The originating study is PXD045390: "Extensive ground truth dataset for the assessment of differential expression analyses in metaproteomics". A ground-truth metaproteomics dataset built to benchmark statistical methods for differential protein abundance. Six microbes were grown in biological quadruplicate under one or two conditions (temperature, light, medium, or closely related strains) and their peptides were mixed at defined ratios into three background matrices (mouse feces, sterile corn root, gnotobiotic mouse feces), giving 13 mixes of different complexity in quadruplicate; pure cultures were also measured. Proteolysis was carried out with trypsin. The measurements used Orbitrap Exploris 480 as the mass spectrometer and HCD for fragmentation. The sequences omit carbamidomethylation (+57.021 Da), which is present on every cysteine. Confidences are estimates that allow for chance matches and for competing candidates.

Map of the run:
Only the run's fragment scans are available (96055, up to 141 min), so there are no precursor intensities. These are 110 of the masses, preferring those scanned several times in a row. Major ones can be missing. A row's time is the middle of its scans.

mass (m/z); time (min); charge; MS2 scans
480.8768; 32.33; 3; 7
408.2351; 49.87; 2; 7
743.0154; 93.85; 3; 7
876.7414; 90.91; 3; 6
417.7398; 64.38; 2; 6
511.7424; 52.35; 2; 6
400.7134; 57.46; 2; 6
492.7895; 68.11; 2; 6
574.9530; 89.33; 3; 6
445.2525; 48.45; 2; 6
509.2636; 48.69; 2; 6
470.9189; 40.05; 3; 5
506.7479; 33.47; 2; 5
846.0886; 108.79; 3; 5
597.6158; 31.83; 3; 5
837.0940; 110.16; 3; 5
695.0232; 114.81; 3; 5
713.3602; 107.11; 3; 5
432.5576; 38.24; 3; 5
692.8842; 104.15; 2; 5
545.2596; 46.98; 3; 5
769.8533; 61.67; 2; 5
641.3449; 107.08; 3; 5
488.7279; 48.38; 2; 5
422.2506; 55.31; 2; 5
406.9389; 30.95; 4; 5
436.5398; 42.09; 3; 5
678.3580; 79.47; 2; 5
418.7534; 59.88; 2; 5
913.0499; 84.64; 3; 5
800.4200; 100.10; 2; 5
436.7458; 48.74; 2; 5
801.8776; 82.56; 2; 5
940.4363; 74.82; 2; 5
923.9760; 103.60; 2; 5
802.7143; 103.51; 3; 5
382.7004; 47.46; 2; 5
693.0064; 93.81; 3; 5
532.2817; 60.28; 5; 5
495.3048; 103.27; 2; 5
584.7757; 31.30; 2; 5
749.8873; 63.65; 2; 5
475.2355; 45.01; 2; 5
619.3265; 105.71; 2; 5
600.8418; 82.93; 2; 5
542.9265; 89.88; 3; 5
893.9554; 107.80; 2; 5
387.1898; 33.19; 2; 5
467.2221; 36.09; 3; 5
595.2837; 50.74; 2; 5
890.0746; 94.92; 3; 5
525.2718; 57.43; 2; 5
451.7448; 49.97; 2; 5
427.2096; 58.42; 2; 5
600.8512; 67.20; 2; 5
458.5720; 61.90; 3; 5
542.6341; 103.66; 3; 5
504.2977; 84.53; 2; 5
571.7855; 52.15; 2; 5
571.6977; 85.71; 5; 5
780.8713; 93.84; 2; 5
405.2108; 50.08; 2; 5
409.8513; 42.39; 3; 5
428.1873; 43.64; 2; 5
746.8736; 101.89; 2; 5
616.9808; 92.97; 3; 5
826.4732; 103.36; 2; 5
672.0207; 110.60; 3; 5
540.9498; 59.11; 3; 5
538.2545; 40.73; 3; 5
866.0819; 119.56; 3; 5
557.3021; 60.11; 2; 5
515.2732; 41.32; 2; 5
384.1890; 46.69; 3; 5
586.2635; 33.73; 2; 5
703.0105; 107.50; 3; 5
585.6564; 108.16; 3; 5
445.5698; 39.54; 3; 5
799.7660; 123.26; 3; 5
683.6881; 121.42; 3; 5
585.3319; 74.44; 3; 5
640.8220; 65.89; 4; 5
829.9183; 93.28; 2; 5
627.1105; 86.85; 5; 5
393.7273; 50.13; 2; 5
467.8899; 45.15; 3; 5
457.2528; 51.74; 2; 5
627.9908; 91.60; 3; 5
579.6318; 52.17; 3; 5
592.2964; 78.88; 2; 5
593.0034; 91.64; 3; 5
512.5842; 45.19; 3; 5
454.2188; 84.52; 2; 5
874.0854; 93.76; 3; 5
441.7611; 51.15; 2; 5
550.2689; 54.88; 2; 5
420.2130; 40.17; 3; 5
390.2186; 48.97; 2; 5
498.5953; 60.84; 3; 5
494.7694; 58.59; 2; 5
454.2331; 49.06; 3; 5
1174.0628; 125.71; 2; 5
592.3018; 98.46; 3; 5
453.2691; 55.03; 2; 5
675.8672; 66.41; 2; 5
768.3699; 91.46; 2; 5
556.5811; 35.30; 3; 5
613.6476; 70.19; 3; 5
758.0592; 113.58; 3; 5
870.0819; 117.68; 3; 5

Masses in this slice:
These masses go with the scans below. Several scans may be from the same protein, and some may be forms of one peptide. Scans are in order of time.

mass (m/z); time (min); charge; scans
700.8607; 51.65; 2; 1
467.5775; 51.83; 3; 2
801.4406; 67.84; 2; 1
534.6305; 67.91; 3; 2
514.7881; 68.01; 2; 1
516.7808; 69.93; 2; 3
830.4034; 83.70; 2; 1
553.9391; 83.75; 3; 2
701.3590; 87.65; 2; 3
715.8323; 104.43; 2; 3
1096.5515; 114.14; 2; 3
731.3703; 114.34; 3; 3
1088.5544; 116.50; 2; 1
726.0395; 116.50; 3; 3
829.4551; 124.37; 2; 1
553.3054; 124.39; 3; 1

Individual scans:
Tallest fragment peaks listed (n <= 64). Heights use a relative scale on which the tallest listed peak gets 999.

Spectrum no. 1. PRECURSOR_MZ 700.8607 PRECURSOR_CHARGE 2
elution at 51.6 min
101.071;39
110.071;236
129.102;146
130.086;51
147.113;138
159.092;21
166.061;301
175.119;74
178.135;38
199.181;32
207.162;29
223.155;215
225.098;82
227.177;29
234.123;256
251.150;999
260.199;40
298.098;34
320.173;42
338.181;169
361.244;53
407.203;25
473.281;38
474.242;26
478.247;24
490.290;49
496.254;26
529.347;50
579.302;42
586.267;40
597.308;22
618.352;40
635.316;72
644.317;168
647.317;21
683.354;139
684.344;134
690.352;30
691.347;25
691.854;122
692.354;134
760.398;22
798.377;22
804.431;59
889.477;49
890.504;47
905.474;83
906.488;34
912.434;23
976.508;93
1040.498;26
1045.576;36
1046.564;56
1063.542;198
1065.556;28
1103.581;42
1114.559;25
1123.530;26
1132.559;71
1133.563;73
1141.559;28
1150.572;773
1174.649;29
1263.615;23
Peptide call: LHSSATWQETLK (prob. 99%)
Source protein: Conserved hypothetical exported protein (RL4103, Q1MBU1, Rhizobium johnstonii)
Fragment ions: 101.071 -> imm(Q), 110.071 -> imm(H), 129.102 -> y1-18, 130.086 -> y1-17, 147.113 -> y1, 159.092 -> imm(W), 223.155 -> a2, 225.098 -> HS internal, 251.150 -> b2, 260.199 -> y2, 320.173 -> b3-18, 338.181 -> b3, 361.244 -> y3, 407.203 -> b4-18, 478.247 -> b5-18, 490.290 -> y4, 496.254 -> b5, 597.308 -> b6, 618.352 -> y5, 635.316 -> y11-18^2+, 644.317 -> y11^2+, 691.854 -> p-18^2+, 692.354 -> p-17^2+, 804.431 -> y6, 905.474 -> y7, 976.508 -> y8, 1040.498 -> b9, 1063.542 -> y9, 1123.530 -> b10-18, 1132.559 -> y10-18, 1133.563 -> y10-17, 1150.572 -> y10

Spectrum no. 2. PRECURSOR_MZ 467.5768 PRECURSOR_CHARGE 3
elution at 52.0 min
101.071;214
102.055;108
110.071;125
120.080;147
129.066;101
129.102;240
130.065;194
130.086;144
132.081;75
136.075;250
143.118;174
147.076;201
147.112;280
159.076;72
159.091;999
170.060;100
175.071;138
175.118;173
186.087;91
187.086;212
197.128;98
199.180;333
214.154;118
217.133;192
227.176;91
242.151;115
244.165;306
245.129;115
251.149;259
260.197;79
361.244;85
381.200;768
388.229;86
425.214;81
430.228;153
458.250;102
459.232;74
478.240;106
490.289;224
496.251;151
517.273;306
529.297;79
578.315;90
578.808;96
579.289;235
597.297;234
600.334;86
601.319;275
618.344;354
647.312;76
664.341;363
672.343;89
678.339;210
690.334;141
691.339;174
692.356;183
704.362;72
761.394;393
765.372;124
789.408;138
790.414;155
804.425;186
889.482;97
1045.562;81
The same neutral mass as scan 1, at another charge and at about the same time. The peaks in common include that scan's b5, b6, y1, y2, y3, y4, y5 and y6.
Peptide call: LHSSATWQETLK (prob. 99%)
Source protein: Conserved hypothetical exported protein (RL4103, Q1MBU1, Rhizobium johnstonii)
Fragment ions: 101.071 -> imm(Q), 102.055 -> imm(E), 110.071 -> imm(H), 129.102 -> y1-18, 130.086 -> y1-17, 147.112 -> y1, 159.091 -> imm(W), 251.149 -> b2, 260.197 -> y2, 361.244 -> y3, 425.214 -> b4, 478.240 -> b5-18, 490.289 -> y4, 496.251 -> b5, 579.289 -> b6-18, 597.297 -> b6, 600.334 -> y5-18, 601.319 -> y5-17, 618.344 -> y5, 765.372 -> b7-18, 804.425 -> y6
Probably mixed in: SSPFEVNR [z=2] - 175.071 -> b2, 175.118 -> y1, 388.229 -> y3, 517.273 -> y4, 664.341 -> y5, 761.394 -> y6

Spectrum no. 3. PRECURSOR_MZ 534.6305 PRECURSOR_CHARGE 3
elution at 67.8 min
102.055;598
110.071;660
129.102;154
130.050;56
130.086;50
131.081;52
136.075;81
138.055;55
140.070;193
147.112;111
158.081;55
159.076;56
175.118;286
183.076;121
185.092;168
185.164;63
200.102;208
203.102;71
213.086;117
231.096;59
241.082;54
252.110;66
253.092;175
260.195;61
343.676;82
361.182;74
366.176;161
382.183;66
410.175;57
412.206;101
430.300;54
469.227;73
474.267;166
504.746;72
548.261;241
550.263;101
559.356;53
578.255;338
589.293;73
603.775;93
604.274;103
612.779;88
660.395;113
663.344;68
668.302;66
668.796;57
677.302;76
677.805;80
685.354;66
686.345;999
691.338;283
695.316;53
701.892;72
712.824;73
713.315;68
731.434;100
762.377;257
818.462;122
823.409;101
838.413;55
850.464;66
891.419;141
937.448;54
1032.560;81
Peptide call: AQLEKDVSATEGILK (prob. 90%)
Source protein: Conserved hypothetical exported protein (RL4103, Q1MBU1, Rhizobium johnstonii)
Fragment ions: 102.055 -> imm(E), 129.102 -> y1-18, 130.086 -> y1-17, 147.112 -> y1, 183.076 -> b2-17, 200.102 -> b2, 260.195 -> y2, 430.300 -> y4, 559.356 -> y5, 660.395 -> y6, 663.344 -> b13-17^2+, 685.354 -> b6, 701.892 -> y13^2+, 731.434 -> y7, 818.462 -> y8, 1032.560 -> y10
Probably mixed in: ETLDHLAEESANHPDLADR [z=4] - 175.118 -> y1, 231.096 -> b2, 361.182 -> y3, 474.267 -> y4, 589.293 -> y5, 686.345 -> y6, 823.409 -> y7, 937.448 -> y8

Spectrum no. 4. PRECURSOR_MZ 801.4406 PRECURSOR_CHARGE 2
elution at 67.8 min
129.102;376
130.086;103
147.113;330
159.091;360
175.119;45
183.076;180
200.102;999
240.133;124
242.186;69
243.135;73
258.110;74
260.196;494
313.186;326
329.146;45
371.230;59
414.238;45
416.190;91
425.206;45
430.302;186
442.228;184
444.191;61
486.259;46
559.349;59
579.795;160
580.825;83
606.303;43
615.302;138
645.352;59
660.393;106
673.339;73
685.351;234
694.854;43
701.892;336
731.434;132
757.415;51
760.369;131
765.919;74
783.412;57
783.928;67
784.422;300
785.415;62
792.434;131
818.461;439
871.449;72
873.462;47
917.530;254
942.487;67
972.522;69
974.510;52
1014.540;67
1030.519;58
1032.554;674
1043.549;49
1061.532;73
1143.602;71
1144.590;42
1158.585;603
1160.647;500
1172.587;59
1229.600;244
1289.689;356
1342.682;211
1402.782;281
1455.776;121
The same neutral mass as scan 3, in a different charge state and at about the same time. Shared peaks include that scan's y2, y4, y5, y6, y7, y8, y10 and y13^2+.
Peptide call: AQLEKDVSATEGILK (prob. 99%)
Source protein: Conserved hypothetical exported protein (RL4103, Q1MBU1, Rhizobium johnstonii)
Fragment ions: 129.102 -> y1-18, 130.086 -> y1-17, 147.113 -> y1, 183.076 -> b2-17, 200.102 -> b2, 242.186 -> y2-18, 243.135 -> LE internal, 260.196 -> y2, 313.186 -> b3, 371.230 -> LEK internal, 425.206 -> b4-17, 430.302 -> y4, 442.228 -> b4, 486.259 -> LEKD internal, 559.349 -> y5, 580.825 -> y11^2+, 606.303 -> b12-18^2+, 615.302 -> b12^2+, 645.352 -> y12^2+, 660.393 -> y6, 685.351 -> b6, 701.892 -> y13^2+, 731.434 -> y7, 757.415 -> y14-17^2+, 765.919 -> y14^2+, 784.422 -> b7, 792.434 -> p-18^2+, 818.461 -> y8, 871.449 -> b8, 917.530 -> y9, 942.487 -> b9, 1014.540 -> y10-18, 1032.554 -> y10, 1043.549 -> b10, 1144.590 -> a11, 1160.647 -> y11, 1172.587 -> b11, 1229.600 -> b12, 1289.689 -> y12, 1342.682 -> b13, 1402.782 -> y13, 1455.776 -> b14

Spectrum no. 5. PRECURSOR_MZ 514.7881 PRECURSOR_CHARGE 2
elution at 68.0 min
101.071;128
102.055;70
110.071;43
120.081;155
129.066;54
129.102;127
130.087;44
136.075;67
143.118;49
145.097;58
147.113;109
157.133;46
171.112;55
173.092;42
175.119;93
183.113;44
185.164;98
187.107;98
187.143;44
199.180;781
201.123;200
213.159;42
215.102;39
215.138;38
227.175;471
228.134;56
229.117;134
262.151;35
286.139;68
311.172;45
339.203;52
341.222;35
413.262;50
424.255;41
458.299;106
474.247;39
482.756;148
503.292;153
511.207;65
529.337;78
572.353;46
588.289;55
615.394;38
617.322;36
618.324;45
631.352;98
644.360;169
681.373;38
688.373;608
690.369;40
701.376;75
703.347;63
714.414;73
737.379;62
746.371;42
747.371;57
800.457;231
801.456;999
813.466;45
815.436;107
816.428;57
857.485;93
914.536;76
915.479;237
Peptide call: IDGVDAPTLK (prob. 90%)
Source protein: Conserved hypothetical exported protein (RL4103, Q1MBU1, Rhizobium johnstonii)
Fragment ions: 129.102 -> y1-18, 130.087 -> y1-17, 147.113 -> y1, 201.123 -> a2, 229.117 -> b2, 286.139 -> b3, 458.299 -> y4, 529.337 -> y5, 644.360 -> y6, 800.457 -> y8, 915.479 -> y9

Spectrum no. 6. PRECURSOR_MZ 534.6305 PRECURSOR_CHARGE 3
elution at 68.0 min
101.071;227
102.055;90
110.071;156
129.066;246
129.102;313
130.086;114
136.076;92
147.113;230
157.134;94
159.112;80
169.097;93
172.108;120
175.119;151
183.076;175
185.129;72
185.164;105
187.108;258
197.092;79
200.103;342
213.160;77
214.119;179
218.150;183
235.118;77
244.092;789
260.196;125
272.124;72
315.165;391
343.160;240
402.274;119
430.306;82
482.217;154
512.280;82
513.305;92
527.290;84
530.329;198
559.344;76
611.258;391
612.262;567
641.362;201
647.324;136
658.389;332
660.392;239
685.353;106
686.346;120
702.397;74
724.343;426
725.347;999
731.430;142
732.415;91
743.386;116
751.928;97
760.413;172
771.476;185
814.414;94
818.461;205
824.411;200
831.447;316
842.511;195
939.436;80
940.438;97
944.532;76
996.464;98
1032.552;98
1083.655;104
Same precursor as scan 3 and at about the same time. Recurring here: that scan's y1, y2, y4, y5, y6, y7, y8 and y10.
Peptide call: AQLEKDVSATEGILK (prob. 99%)
Source protein: Conserved hypothetical exported protein (RL4103, Q1MBU1, Rhizobium johnstonii)
Fragment ions: 101.071 -> imm(Q), 102.055 -> imm(E), 129.102 -> y1-18, 130.086 -> y1-17, 147.113 -> y1, 172.108 -> a2, 183.076 -> b2-17, 200.103 -> b2, 260.196 -> y2, 430.306 -> y4, 559.344 -> y5, 660.392 -> y6, 685.353 -> b6, 731.430 -> y7, 818.461 -> y8, 1032.552 -> y10
Probably mixed in: AGDVIECFR [z=2] - 129.066 -> b2, 175.119 -> y1, 244.092 -> b3, 343.160 -> b4, 482.217 -> y3, 611.258 -> y4, 724.343 -> y5

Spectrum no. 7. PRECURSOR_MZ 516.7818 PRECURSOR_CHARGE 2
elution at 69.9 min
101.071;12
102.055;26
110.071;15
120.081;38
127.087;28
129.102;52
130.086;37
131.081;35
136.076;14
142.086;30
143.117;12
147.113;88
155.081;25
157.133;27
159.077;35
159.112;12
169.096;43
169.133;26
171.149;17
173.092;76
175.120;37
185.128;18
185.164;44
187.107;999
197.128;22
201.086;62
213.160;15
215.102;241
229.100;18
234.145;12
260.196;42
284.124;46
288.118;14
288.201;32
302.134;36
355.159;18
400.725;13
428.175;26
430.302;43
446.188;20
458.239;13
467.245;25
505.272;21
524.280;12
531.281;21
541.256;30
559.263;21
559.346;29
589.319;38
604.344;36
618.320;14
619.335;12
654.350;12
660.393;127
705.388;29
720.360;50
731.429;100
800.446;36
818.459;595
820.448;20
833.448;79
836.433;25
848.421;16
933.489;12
Against scan 4, this peptide measures about 569.32 Da lighter. Recurring here: that scan's y1, y2, y4, y5, y6, y7 and y8. Moved by the same mass: that scan's b7 to 215.102 (b2 here), b8 to 302.134 (b3 here).
Peptide call: DVSATEGILK (prob. 99%)
Source protein: Conserved hypothetical exported protein (RL4103, Q1MBU1, Rhizobium johnstonii)
Fragment ions: 102.055 -> imm(E), 129.102 -> y1-18, 130.086 -> y1-17, 131.081 -> SA-28 internal, 147.113 -> y1, 155.081 -> AT-18 internal, 159.077 -> SA internal, 173.092 -> AT internal, 187.107 -> a2, 215.102 -> b2, 260.196 -> y2, 284.124 -> b3-18, 288.118 -> TEG internal, 302.134 -> b3, 355.159 -> b4-18, 400.725 -> y8-18^2+, 430.302 -> y4, 559.346 -> y5, 660.393 -> y6, 731.429 -> y7, 800.446 -> y8-18, 818.459 -> y8

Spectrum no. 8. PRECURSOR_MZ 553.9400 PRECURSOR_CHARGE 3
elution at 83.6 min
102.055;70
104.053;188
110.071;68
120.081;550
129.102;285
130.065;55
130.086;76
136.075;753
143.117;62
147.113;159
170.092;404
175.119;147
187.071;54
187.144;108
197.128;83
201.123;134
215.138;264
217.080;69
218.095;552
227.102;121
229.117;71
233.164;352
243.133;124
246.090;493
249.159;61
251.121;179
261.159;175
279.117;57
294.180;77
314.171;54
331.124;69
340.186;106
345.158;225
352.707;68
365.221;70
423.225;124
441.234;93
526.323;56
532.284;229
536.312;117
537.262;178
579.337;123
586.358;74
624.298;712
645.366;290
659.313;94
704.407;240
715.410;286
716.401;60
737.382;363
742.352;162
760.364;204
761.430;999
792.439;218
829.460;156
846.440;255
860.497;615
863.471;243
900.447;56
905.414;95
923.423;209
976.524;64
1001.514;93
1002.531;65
Peptide call: TKGWADTYLSGDAFK (prob. 99%)
Source protein: Conserved hypothetical exported protein (RL4103, Q1MBU1, Rhizobium johnstonii)
Fragment ions: 120.081 -> imm(F), 129.102 -> y1-18, 130.086 -> y1-17, 136.075 -> imm(Y), 147.113 -> y1, 294.180 -> y2, 331.124 -> SGDA internal, 365.221 -> y3, 537.262 -> y5, 624.298 -> y6, 659.313 -> b6, 737.382 -> y7, 742.352 -> b7-18, 760.364 -> b7, 900.447 -> y8, 905.414 -> b8-18, 923.423 -> b8
Probably mixed in: ELAFLNSGVR [z=2] - 175.119 -> y1, 243.133 -> b2, 314.171 -> b3, 532.284 -> y5, 645.366 -> y6, 792.439 -> y7, 863.471 -> y8

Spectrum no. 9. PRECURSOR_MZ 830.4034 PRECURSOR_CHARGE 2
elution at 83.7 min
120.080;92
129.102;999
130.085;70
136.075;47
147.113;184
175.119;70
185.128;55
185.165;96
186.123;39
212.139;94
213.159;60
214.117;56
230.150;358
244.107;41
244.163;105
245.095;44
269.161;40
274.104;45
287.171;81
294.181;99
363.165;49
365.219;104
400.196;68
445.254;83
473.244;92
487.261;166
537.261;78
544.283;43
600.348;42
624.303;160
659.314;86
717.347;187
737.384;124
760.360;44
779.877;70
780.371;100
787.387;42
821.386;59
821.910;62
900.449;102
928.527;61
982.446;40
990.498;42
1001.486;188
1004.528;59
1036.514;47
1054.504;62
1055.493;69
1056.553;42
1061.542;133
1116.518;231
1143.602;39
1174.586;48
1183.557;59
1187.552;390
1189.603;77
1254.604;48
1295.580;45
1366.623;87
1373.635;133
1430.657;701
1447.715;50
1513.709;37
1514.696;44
The same neutral mass as scan 8, at another charge and at about the same time. The peaks in common include scan 8's b7, y1, y2, y3, y5, y6, y7 and y8.
Peptide call: TKGWADTYLSGDAFK (prob. 99%)
Source protein: Conserved hypothetical exported protein (RL4103, Q1MBU1, Rhizobium johnstonii)
Fragment ions: 120.080 -> imm(F), 129.102 -> y1-18, 130.085 -> y1-17, 136.075 -> imm(Y), 147.113 -> y1, 186.123 -> KG internal, 212.139 -> b2-18, 230.150 -> b2, 244.107 -> GW internal, 269.161 -> b3-18, 287.171 -> b3, 294.181 -> y2, 365.219 -> y3, 445.254 -> a4, 473.244 -> b4, 537.261 -> y5, 544.283 -> b5, 624.303 -> y6, 659.314 -> b6, 737.384 -> y7, 760.360 -> b7, 779.877 -> y14^2+, 821.386 -> p-18^2+, 900.449 -> y8, 1001.486 -> y9, 1036.514 -> b9, 1116.518 -> y10, 1187.552 -> y11, 1295.580 -> b12, 1366.623 -> b13, 1373.635 -> y12, 1430.657 -> y13, 1513.709 -> b14

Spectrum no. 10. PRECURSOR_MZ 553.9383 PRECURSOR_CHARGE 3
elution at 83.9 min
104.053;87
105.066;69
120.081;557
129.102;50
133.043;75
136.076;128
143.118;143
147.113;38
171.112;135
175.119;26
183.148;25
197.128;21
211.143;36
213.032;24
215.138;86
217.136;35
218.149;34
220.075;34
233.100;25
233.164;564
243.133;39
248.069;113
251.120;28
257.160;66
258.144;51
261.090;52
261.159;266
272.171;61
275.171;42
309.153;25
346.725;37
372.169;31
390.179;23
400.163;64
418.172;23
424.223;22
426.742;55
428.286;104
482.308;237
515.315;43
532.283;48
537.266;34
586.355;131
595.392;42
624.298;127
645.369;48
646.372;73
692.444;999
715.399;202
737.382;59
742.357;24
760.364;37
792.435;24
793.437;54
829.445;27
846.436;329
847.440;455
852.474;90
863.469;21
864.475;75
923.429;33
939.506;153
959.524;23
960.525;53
Same neutral mass as scan 9, in a different charge state and at about the same time. Shared peaks include that scan's b7, y1, y5, y6 and y7.
Peptide call: TKGWADTYLSGDAFK (prob. 90%)
Source protein: Conserved hypothetical exported protein (RL4103, Q1MBU1, Rhizobium johnstonii)
Fragment ions: 120.081 -> imm(F), 129.102 -> y1-18, 136.076 -> imm(Y), 147.113 -> y1, 372.169 -> b7-17^2+, 537.266 -> y5, 624.298 -> y6, 737.382 -> y7, 742.357 -> b7-18, 760.364 -> b7, 923.429 -> b8
Probably mixed in: FLMEASPLAK [z=2] - 218.149 -> y2, 261.159 -> b2, 428.286 -> y4, 515.315 -> y5, 586.355 -> y6, 715.399 -> y7, 846.436 -> y8, 959.524 -> y9

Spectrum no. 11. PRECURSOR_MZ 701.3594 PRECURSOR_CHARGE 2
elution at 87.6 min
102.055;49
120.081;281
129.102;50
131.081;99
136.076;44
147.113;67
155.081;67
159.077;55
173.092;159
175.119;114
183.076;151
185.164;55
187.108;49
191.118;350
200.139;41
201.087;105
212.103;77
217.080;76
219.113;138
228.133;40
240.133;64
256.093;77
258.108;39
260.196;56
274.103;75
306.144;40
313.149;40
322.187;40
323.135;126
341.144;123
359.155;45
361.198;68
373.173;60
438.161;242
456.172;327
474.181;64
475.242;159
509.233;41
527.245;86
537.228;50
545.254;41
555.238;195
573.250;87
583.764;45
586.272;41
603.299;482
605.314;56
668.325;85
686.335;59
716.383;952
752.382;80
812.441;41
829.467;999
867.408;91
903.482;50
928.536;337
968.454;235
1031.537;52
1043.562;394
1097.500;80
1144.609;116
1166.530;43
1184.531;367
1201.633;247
Peptide call: EAGTDVIIQNWR (prob. 99%)
Source protein: Conserved hypothetical exported protein (RL4103, Q1MBU1, Rhizobium johnstonii)
Fragment ions: 102.055 -> a1, 131.081 -> GT-28 internal, 159.077 -> GT internal, 173.092 -> a2, 175.119 -> y1, 183.076 -> b2-18, 201.087 -> b2, 217.080 -> TD internal, 256.093 -> GTD-18 internal, 258.108 -> b3, 274.103 -> GTD internal, 341.144 -> b4-18, 359.155 -> b4, 361.198 -> y2, 373.173 -> GTDV internal, 456.172 -> b5-18, 474.181 -> b5, 475.242 -> y3, 545.254 -> a6, 555.238 -> b6-18, 573.250 -> b6, 586.272 -> y4-17, 603.299 -> y4, 668.325 -> b7-18, 686.335 -> b7, 716.383 -> y5, 812.441 -> y6-17, 829.467 -> y6, 928.536 -> y7, 1043.562 -> y8, 1144.609 -> y9, 1201.633 -> y10
Probably mixed in: AFSETDFTEDLK [z=2] - 147.113 -> y1, 219.113 -> b2, 260.196 -> y2, 306.144 -> b3, 605.314 -> y5, 752.382 -> y6, 867.408 -> y7, 968.454 -> y8, 1097.500 -> y9, 1184.531 -> y10

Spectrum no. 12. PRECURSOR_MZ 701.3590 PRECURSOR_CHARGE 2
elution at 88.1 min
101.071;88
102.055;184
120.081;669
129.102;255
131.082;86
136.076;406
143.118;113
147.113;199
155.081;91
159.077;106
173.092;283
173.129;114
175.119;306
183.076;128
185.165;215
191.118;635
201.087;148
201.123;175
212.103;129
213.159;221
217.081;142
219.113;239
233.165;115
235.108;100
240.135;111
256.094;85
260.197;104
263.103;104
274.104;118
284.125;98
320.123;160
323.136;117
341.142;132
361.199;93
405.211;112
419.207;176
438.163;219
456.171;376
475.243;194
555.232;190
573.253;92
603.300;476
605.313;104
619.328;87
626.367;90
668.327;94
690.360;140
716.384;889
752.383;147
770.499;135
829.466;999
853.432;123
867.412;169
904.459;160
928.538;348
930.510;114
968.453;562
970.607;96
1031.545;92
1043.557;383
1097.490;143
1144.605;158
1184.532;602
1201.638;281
The same precursor as scan 11 and at about the same time. The peaks in common include scan 11's y3, y4, y5, y6, y7, y8, y9 and y10.
Peptide call: EAGTDVIIQNWR (prob. 99%)
Source protein: Conserved hypothetical exported protein (RL4103, Q1MBU1, Rhizobium johnstonii)
Fragment ions: 101.071 -> imm(Q), 102.055 -> a1, 131.082 -> GT-28 internal, 159.077 -> GT internal, 173.092 -> a2, 175.119 -> y1, 183.076 -> b2-18, 185.165 -> VI-28 internal, 201.087 -> b2, 213.159 -> VI internal, 217.081 -> TD internal, 256.094 -> GTD-18 internal, 274.104 -> GTD internal, 341.142 -> b4-18, 361.199 -> y2, 456.171 -> b5-18, 475.243 -> y3, 573.253 -> b6, 603.300 -> y4, 668.327 -> b7-18, 716.384 -> y5, 829.466 -> y6, 928.538 -> y7, 1043.557 -> y8, 1144.605 -> y9, 1201.638 -> y10
Probably mixed in: AFSETDFTEDLK [z=2] - 147.113 -> y1, 219.113 -> b2, 260.197 -> y2, 605.313 -> y5, 752.383 -> y6, 867.412 -> y7, 968.453 -> y8, 1184.532 -> y10

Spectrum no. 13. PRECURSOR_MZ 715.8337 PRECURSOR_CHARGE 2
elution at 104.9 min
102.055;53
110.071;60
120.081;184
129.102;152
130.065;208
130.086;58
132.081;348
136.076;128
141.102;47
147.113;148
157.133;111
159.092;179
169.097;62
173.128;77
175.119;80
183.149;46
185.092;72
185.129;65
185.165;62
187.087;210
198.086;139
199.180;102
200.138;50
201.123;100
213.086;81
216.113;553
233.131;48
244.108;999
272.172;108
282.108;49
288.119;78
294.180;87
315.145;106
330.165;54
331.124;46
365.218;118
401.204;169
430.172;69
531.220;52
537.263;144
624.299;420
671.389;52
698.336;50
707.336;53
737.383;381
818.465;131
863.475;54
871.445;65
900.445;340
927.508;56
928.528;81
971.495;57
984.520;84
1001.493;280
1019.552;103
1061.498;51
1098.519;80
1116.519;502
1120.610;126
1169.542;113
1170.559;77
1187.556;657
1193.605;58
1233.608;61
Compared with scan 9, this peptide measures about 229.14 Da lighter. The peaks in common include that scan's y3, y5, y6, y7, y8, y9, y10 and y11. Moved by the same mass: that scan's b4 to 244.108 (b2 here), b5 to 315.145 (b3 here), b6 to 430.172 (b4 here), b7 to 531.220 (b5 here).
Peptide call: GWADTYLSGDAFK (prob. 99%)
Source protein: Conserved hypothetical exported protein (RL4103, Q1MBU1, Rhizobium johnstonii)
Fragment ions: 120.081 -> imm(F), 129.102 -> y1-18, 130.086 -> y1-17, 136.076 -> imm(Y), 147.113 -> y1, 159.092 -> imm(W), 173.128 -> LS-28 internal, 201.123 -> LS internal, 216.113 -> a2, 244.108 -> b2, 288.119 -> ADT internal, 294.180 -> y2, 315.145 -> b3, 331.124 -> SGDA internal, 365.218 -> y3, 430.172 -> b4, 531.220 -> b5, 537.263 -> y5, 624.299 -> y6, 737.383 -> y7, 900.445 -> y8, 1001.493 -> y9, 1098.519 -> y10-18, 1116.519 -> y10, 1169.542 -> y11-18, 1187.556 -> y11

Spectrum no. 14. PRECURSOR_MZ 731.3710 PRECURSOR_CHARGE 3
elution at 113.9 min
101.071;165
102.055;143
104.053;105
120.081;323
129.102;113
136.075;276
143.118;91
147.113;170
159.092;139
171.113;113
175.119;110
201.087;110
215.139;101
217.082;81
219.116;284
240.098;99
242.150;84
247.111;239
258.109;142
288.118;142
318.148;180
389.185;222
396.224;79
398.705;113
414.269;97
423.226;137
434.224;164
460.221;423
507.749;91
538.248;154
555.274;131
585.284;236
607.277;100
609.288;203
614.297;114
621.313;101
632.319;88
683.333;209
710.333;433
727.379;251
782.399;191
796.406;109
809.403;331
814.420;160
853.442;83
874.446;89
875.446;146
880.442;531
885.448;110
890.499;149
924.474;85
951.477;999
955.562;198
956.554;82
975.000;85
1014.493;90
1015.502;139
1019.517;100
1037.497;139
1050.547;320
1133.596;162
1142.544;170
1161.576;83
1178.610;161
Peptide call: M[Oxidation]VAAAPGLSAEQVAAVTADFEK (prob. 99%)
Source protein: Conserved hypothetical exported protein (RL4103, Q1MBU1, Rhizobium johnstonii)
Fragment ions: 101.071 -> imm(Q), 102.055 -> imm(E), 104.053 -> imm(M), 120.081 -> imm(F), 129.102 -> y1-18, 143.118 -> VA-28 internal, 147.113 -> y1, 171.113 -> VA internal, 201.087 -> AE internal, 219.116 -> a2, 240.098 -> EQ-18 internal, 242.150 -> VAA internal, 247.111 -> b2, 258.109 -> EQ internal, 288.118 -> SAE internal, 318.148 -> b3, 389.185 -> b4, 396.224 -> b5-64, 423.226 -> y3, 460.221 -> b5, 538.248 -> y4, 555.274 -> PGLSAE internal, 609.288 -> y5, 614.297 -> b7, 710.333 -> y6, 727.379 -> b8, 796.406 -> b9-18, 809.403 -> y7, 814.420 -> b9, 880.442 -> y8, 885.448 -> b10, 951.477 -> y9, 1014.493 -> b11, 1050.547 -> y10, 1142.544 -> b12, 1161.576 -> y11-17, 1178.610 -> y11

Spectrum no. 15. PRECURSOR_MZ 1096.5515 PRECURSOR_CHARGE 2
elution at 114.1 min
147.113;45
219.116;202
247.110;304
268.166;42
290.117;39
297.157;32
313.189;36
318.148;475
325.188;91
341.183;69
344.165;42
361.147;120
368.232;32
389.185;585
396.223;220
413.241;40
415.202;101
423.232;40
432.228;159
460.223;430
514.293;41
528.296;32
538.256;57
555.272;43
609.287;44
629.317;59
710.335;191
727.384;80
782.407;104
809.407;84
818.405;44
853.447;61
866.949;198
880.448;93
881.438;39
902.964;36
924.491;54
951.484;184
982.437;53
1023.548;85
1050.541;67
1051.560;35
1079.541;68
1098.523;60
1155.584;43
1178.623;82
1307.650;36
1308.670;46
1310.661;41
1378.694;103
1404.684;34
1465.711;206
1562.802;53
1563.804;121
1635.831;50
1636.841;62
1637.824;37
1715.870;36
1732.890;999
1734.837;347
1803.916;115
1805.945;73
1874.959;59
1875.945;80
The same neutral mass as scan 14, in a different charge state and at about the same time. The peaks in common include scan 14's y4, y5, y6, y7, y8, y9, y10 and y11.
Peptide call: M[Oxidation]VAAAPGLSAEQVAAVTADFEK (prob. 99%)
Source protein: Conserved hypothetical exported protein (RL4103, Q1MBU1, Rhizobium johnstonii)
Fragment ions: 147.113 -> y1, 219.116 -> a2, 247.110 -> b2, 268.166 -> PGL internal, 297.157 -> AAPG internal, 313.189 -> VAAA internal, 318.148 -> b3, 325.188 -> b4-64, 389.185 -> b4, 396.223 -> b5-64, 423.232 -> y3, 432.228 -> a5, 460.223 -> b5, 538.256 -> y4, 609.287 -> y5, 710.335 -> y6, 727.384 -> b8, 809.407 -> y7, 818.405 -> y16^2+, 866.949 -> y17^2+, 880.448 -> y8, 951.484 -> y9, 1050.541 -> y10, 1178.623 -> y11, 1307.650 -> y12, 1378.694 -> y13, 1465.711 -> y14, 1635.831 -> y16, 1636.841 -> b18-18, 1637.824 -> b18-17, 1715.870 -> y17-17, 1732.890 -> y17, 1803.916 -> y18, 1874.959 -> y19

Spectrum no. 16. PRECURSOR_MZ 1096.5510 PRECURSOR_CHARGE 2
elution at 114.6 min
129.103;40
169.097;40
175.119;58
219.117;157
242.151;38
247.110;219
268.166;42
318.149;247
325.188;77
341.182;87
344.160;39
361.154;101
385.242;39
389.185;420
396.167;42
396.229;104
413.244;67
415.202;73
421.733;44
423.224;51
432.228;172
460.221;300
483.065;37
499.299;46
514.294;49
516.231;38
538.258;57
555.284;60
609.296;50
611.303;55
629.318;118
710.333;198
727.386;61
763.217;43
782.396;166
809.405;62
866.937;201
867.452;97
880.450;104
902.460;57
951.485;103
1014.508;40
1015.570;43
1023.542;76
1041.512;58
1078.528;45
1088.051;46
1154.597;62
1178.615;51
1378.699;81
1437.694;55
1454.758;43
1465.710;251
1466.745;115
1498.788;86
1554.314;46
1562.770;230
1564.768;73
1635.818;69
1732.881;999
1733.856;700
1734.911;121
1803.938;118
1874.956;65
The same precursor as scan 15 and at about the same time. Recurring here: scan 15's y11, y13, y14, y16, y17, y17^2+, y18 and y19.
Peptide call: M[Oxidation]VAAAPGLSAEQVAAVTADFEK (prob. 99%)
Source protein: Conserved hypothetical exported protein (RL4103, Q1MBU1, Rhizobium johnstonii)
Fragment ions: 129.103 -> y1-18, 169.097 -> AP internal, 219.117 -> a2, 242.151 -> VAA internal, 247.110 -> b2, 268.166 -> PGL internal, 318.149 -> b3, 325.188 -> b4-64, 389.185 -> b4, 423.224 -> y3, 432.228 -> a5, 460.221 -> b5, 538.258 -> y4, 609.296 -> y5, 710.333 -> y6, 727.386 -> b8, 809.405 -> y7, 866.937 -> y17^2+, 867.452 -> b10-18, 880.450 -> y8, 902.460 -> y18^2+, 951.485 -> y9, 1014.508 -> b11, 1088.051 -> p-17^2+, 1178.615 -> y11, 1378.699 -> y13, 1465.710 -> y14, 1635.818 -> y16, 1732.881 -> y17, 1803.938 -> y18, 1874.956 -> y19

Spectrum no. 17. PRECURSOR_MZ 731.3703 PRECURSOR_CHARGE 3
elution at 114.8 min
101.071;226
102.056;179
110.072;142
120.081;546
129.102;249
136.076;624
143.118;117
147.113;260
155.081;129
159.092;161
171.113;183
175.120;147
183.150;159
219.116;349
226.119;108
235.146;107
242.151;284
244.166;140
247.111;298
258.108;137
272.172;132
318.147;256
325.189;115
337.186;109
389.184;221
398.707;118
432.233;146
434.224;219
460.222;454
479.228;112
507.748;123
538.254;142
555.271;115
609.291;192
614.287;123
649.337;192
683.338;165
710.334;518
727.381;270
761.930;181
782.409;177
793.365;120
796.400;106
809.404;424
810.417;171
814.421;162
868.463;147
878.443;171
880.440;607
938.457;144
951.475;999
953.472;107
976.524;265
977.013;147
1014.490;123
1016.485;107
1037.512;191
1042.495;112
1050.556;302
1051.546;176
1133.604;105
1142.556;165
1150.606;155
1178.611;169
Same neutral mass as scan 15, in a different charge state. The peaks in common include that scan's y4, y5, y6, y7, y8, y9, y10 and y11.
Peptide call: M[Oxidation]VAAAPGLSAEQVAAVTADFEK (prob. 99%)
Source protein: Conserved hypothetical exported protein (RL4103, Q1MBU1, Rhizobium johnstonii)
Fragment ions: 101.071 -> imm(Q), 102.056 -> imm(E), 120.081 -> imm(F), 129.102 -> y1-18, 143.118 -> VA-28 internal, 147.113 -> y1, 155.081 -> PG internal, 171.113 -> VA internal, 219.116 -> a2, 226.119 -> APG internal, 242.151 -> VAA internal, 247.111 -> b2, 258.108 -> EQ internal, 318.147 -> b3, 325.189 -> b4-64, 389.184 -> b4, 460.222 -> b5, 538.254 -> y4, 609.291 -> y5, 614.287 -> b7, 649.337 -> y20^3+, 710.334 -> y6, 727.381 -> b8, 796.400 -> b9-18, 809.404 -> y7, 814.421 -> b9, 880.440 -> y8, 951.475 -> y9, 1014.490 -> b11, 1050.556 -> y10, 1142.556 -> b12, 1178.611 -> y11

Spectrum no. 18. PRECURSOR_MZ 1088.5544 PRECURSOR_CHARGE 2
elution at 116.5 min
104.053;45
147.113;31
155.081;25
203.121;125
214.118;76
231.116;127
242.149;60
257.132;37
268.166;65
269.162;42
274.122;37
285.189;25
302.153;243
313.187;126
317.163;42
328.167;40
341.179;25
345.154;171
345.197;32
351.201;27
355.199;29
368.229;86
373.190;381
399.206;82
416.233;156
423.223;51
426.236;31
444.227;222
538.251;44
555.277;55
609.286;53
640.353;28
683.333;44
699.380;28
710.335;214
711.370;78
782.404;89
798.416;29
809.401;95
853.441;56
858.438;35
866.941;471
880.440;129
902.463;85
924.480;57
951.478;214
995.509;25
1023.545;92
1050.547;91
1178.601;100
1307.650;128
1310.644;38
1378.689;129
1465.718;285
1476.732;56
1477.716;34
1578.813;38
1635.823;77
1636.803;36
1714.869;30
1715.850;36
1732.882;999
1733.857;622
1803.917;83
Compared with scan 16, this peptide measures about 15.99 Da lighter. Recurring here: that scan's y11, y13, y14, y16, y17, y17^2+, y18 and y18^2+. Shifted by that mass: that scan's b2 to 231.116, b3 to 302.153, b4 to 373.190, b5 to 444.227.
Peptide call: MVAAAPGLSAEQVAAVTADFEK (prob. 99%)
Source protein: Conserved hypothetical exported protein (RL4103, Q1MBU1, Rhizobium johnstonii)
Fragment ions: 104.053 -> imm(M), 147.113 -> y1, 155.081 -> PG internal, 203.121 -> a2, 214.118 -> AAA internal, 231.116 -> b2, 242.149 -> VAA internal, 268.166 -> PGL internal, 302.153 -> b3, 313.187 -> VAAA internal, 345.197 -> a4, 355.199 -> PGLS internal, 373.190 -> b4, 416.233 -> a5, 423.223 -> y3, 426.236 -> PGLSA internal, 444.227 -> b5, 538.251 -> y4, 555.277 -> PGLSAE internal, 609.286 -> y5, 710.335 -> y6, 798.416 -> b9, 809.401 -> y7, 866.941 -> y17^2+, 880.440 -> y8, 902.463 -> y18^2+, 951.478 -> y9, 1050.547 -> y10, 1178.601 -> y11, 1307.650 -> y12, 1378.689 -> y13, 1465.718 -> y14, 1578.813 -> y15, 1635.823 -> y16, 1714.869 -> y17-18, 1715.850 -> y17-17, 1732.882 -> y17, 1803.917 -> y18

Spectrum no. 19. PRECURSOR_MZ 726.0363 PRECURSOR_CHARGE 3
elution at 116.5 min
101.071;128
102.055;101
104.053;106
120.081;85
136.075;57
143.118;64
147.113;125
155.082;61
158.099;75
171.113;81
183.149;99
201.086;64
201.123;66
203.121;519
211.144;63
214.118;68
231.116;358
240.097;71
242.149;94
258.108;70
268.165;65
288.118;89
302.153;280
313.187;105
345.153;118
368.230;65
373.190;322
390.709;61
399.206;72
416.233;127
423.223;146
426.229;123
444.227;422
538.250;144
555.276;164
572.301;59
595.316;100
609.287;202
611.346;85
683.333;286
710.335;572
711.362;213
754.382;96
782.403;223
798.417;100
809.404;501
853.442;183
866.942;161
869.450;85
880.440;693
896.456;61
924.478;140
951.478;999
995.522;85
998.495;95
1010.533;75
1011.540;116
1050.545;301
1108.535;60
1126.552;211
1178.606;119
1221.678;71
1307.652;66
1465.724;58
The same neutral mass as scan 18, in a different charge state and at about the same time. The peaks in common include scan 18's y7, y8, y9, y10, y11, y12, y14 and y17^2+.
Peptide call: MVAAAPGLSAEQVAAVTADFEK (prob. 99%)
Source protein: Conserved hypothetical exported protein (RL4103, Q1MBU1, Rhizobium johnstonii)
Fragment ions: 101.071 -> imm(Q), 102.055 -> imm(E), 104.053 -> imm(M), 120.081 -> imm(F), 143.118 -> VA-28 internal, 147.113 -> y1, 155.082 -> PG internal, 171.113 -> VA internal, 201.086 -> AE internal, 201.123 -> LS internal, 203.121 -> a2, 214.118 -> AAA internal, 231.116 -> b2, 240.097 -> EQ-18 internal, 242.149 -> VAA internal, 258.108 -> EQ internal, 268.165 -> PGL internal, 288.118 -> SAE internal, 302.153 -> b3, 313.187 -> VAAA internal, 373.190 -> b4, 416.233 -> a5, 423.223 -> y3, 444.227 -> b5, 538.250 -> y4, 555.276 -> PGLSAE internal, 609.287 -> y5, 710.335 -> y6, 798.417 -> b9, 809.404 -> y7, 866.942 -> y17^2+, 869.450 -> b10, 880.440 -> y8, 951.478 -> y9, 998.495 -> b11, 1050.545 -> y10, 1108.535 -> b12-18, 1126.552 -> b12, 1178.606 -> y11, 1307.652 -> y12, 1465.724 -> y14

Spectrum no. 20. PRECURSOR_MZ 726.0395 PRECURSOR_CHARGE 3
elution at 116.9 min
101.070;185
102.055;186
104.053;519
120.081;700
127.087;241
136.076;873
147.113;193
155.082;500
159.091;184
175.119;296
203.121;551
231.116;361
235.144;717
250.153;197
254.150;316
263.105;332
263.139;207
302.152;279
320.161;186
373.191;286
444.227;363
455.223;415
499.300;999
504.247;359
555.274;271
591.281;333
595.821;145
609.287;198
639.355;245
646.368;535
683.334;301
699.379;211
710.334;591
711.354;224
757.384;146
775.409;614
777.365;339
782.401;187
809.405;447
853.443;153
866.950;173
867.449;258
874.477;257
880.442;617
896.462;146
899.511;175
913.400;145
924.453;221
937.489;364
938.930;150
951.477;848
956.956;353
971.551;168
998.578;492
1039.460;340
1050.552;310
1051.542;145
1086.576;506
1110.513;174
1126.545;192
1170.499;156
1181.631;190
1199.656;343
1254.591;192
Same neutral mass as scan 18, in a different charge state and at about the same time. Shared peaks include that scan's y1, y5, y6, y7, y8, y9, y10 and y17^2+.
Peptide call: MVAAAPGLSAEQVAAVTADFEK (prob. 99%)
Source protein: Conserved hypothetical exported protein (RL4103, Q1MBU1, Rhizobium johnstonii)
Fragment ions: 101.070 -> imm(Q), 102.055 -> imm(E), 104.053 -> imm(M), 120.081 -> imm(F), 147.113 -> y1, 203.121 -> a2, 231.116 -> b2, 302.152 -> b3, 373.191 -> b4, 444.227 -> b5, 555.274 -> PGLSAE internal, 591.281 -> y5-18, 609.287 -> y5, 710.334 -> y6, 809.405 -> y7, 866.950 -> y17^2+, 867.449 -> y17^2+ 13C, 880.442 -> y8, 951.477 -> y9, 1050.552 -> y10, 1126.545 -> b12

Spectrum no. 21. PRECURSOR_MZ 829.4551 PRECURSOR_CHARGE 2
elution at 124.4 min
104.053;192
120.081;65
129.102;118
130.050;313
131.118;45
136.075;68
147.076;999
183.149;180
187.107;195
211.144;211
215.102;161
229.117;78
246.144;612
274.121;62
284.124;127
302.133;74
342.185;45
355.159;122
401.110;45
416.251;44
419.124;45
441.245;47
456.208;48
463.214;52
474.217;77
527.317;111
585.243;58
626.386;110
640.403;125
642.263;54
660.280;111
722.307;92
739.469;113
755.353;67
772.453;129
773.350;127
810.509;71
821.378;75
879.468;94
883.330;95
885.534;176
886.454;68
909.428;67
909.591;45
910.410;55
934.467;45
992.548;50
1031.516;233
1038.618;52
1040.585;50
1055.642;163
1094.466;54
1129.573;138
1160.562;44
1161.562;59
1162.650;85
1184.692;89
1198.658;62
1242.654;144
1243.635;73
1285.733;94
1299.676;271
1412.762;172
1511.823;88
Compared with scan 7, this peptide measures about 625.35 Da heavier. Shared peaks include that scan's b2 and b3. Shifted by that mass: that scan's y1 to 772.453 (y7 here), y2 to 885.534 (y8 here), y4 to 1055.642 (y10 here), y5 to 1184.692 (y11 here), y6 to 1285.733 (y12 here).
Peptide call: DVSATEGILKDIGLVQ (prob. 99%)
Source protein: Conserved hypothetical exported protein (RL4103, Q1MBU1, Rhizobium johnstonii)
Fragment ions: 130.050 -> y1-17, 147.076 -> y1, 187.107 -> a2, 215.102 -> b2, 229.117 -> y2-17, 246.144 -> y2, 284.124 -> b3-18, 302.133 -> b3, 355.159 -> b4-18, 416.251 -> y4, 456.208 -> b5-18, 474.217 -> b5, 585.243 -> b6-18, 642.263 -> b7-18, 660.280 -> b7, 755.353 -> b8-18, 772.453 -> y7, 885.534 -> y8, 886.454 -> b9, 1038.618 -> y10-17, 1055.642 -> y10, 1129.573 -> b11, 1184.692 -> y11, 1242.654 -> b12, 1285.733 -> y12, 1299.676 -> b13, 1412.762 -> b14, 1511.823 -> b15

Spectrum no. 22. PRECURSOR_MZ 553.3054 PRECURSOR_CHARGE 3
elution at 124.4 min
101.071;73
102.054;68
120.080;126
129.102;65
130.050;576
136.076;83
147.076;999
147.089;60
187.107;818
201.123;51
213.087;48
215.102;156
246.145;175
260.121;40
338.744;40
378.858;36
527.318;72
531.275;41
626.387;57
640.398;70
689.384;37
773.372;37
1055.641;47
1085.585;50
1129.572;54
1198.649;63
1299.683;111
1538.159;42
The same neutral mass as scan 21, at another charge and at about the same time. Shared peaks include that scan's b2, b11, b13, y1, y2 and y10.
Peptide call: DVSATEGILKDIGLVQ (prob. 90%)
Source protein: Conserved hypothetical exported protein (RL4103, Q1MBU1, Rhizobium johnstonii)
Fragment ions: 101.071 -> imm(Q), 102.054 -> imm(E), 130.050 -> y1-17, 147.076 -> y1, 187.107 -> a2, 215.102 -> b2, 246.145 -> y2, 260.121 -> SAT internal, 773.372 -> b8, 1055.641 -> y10, 1129.572 -> b11, 1299.683 -> b13

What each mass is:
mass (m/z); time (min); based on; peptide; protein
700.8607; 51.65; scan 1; LHSSATWQETLK; Conserved hypothetical exported protein (Q1MBU1)
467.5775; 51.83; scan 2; LHSSATWQETLK; Conserved hypothetical exported protein (Q1MBU1)
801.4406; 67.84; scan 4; AQLEKDVSATEGILK; Conserved hypothetical exported protein (Q1MBU1)
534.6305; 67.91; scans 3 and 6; AQLEKDVSATEGILK; Conserved hypothetical exported protein (Q1MBU1)
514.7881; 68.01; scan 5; IDGVDAPTLK; Conserved hypothetical exported protein (Q1MBU1)
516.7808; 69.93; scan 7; DVSATEGILK; Conserved hypothetical exported protein (Q1MBU1)
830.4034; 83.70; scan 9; TKGWADTYLSGDAFK; Conserved hypothetical exported protein (Q1MBU1)
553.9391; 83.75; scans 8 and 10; TKGWADTYLSGDAFK; Conserved hypothetical exported protein (Q1MBU1)
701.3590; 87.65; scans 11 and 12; EAGTDVIIQNWR; Conserved hypothetical exported protein (Q1MBU1)
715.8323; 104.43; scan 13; GWADTYLSGDAFK; Conserved hypothetical exported protein (Q1MBU1)
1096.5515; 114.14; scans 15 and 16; M[Oxidation]VAAAPGLSAEQVAAVTADFEK; Conserved hypothetical exported protein (Q1MBU1)
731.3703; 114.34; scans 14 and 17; M[Oxidation]VAAAPGLSAEQVAAVTADFEK; Conserved hypothetical exported protein (Q1MBU1)
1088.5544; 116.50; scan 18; MVAAAPGLSAEQVAAVTADFEK; Conserved hypothetical exported protein (Q1MBU1)
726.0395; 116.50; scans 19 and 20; MVAAAPGLSAEQVAAVTADFEK; Conserved hypothetical exported protein (Q1MBU1)
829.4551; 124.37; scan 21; DVSATEGILKDIGLVQ; Conserved hypothetical exported protein (Q1MBU1)
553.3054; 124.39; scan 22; DVSATEGILKDIGLVQ; Conserved hypothetical exported protein (Q1MBU1)

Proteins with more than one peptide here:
- Scans 1, 2, 3, 4, 5, 6, 7, 8, 9, 10, 11, 12, 13, 14, 15, 16, 17, 18, 19, 20, 21 and 22: 9 peptides of Conserved hypothetical exported protein (RL4103, Q1MBU1, Rhizobium johnstonii). These scans cover residues 223-314 of its 314 residues.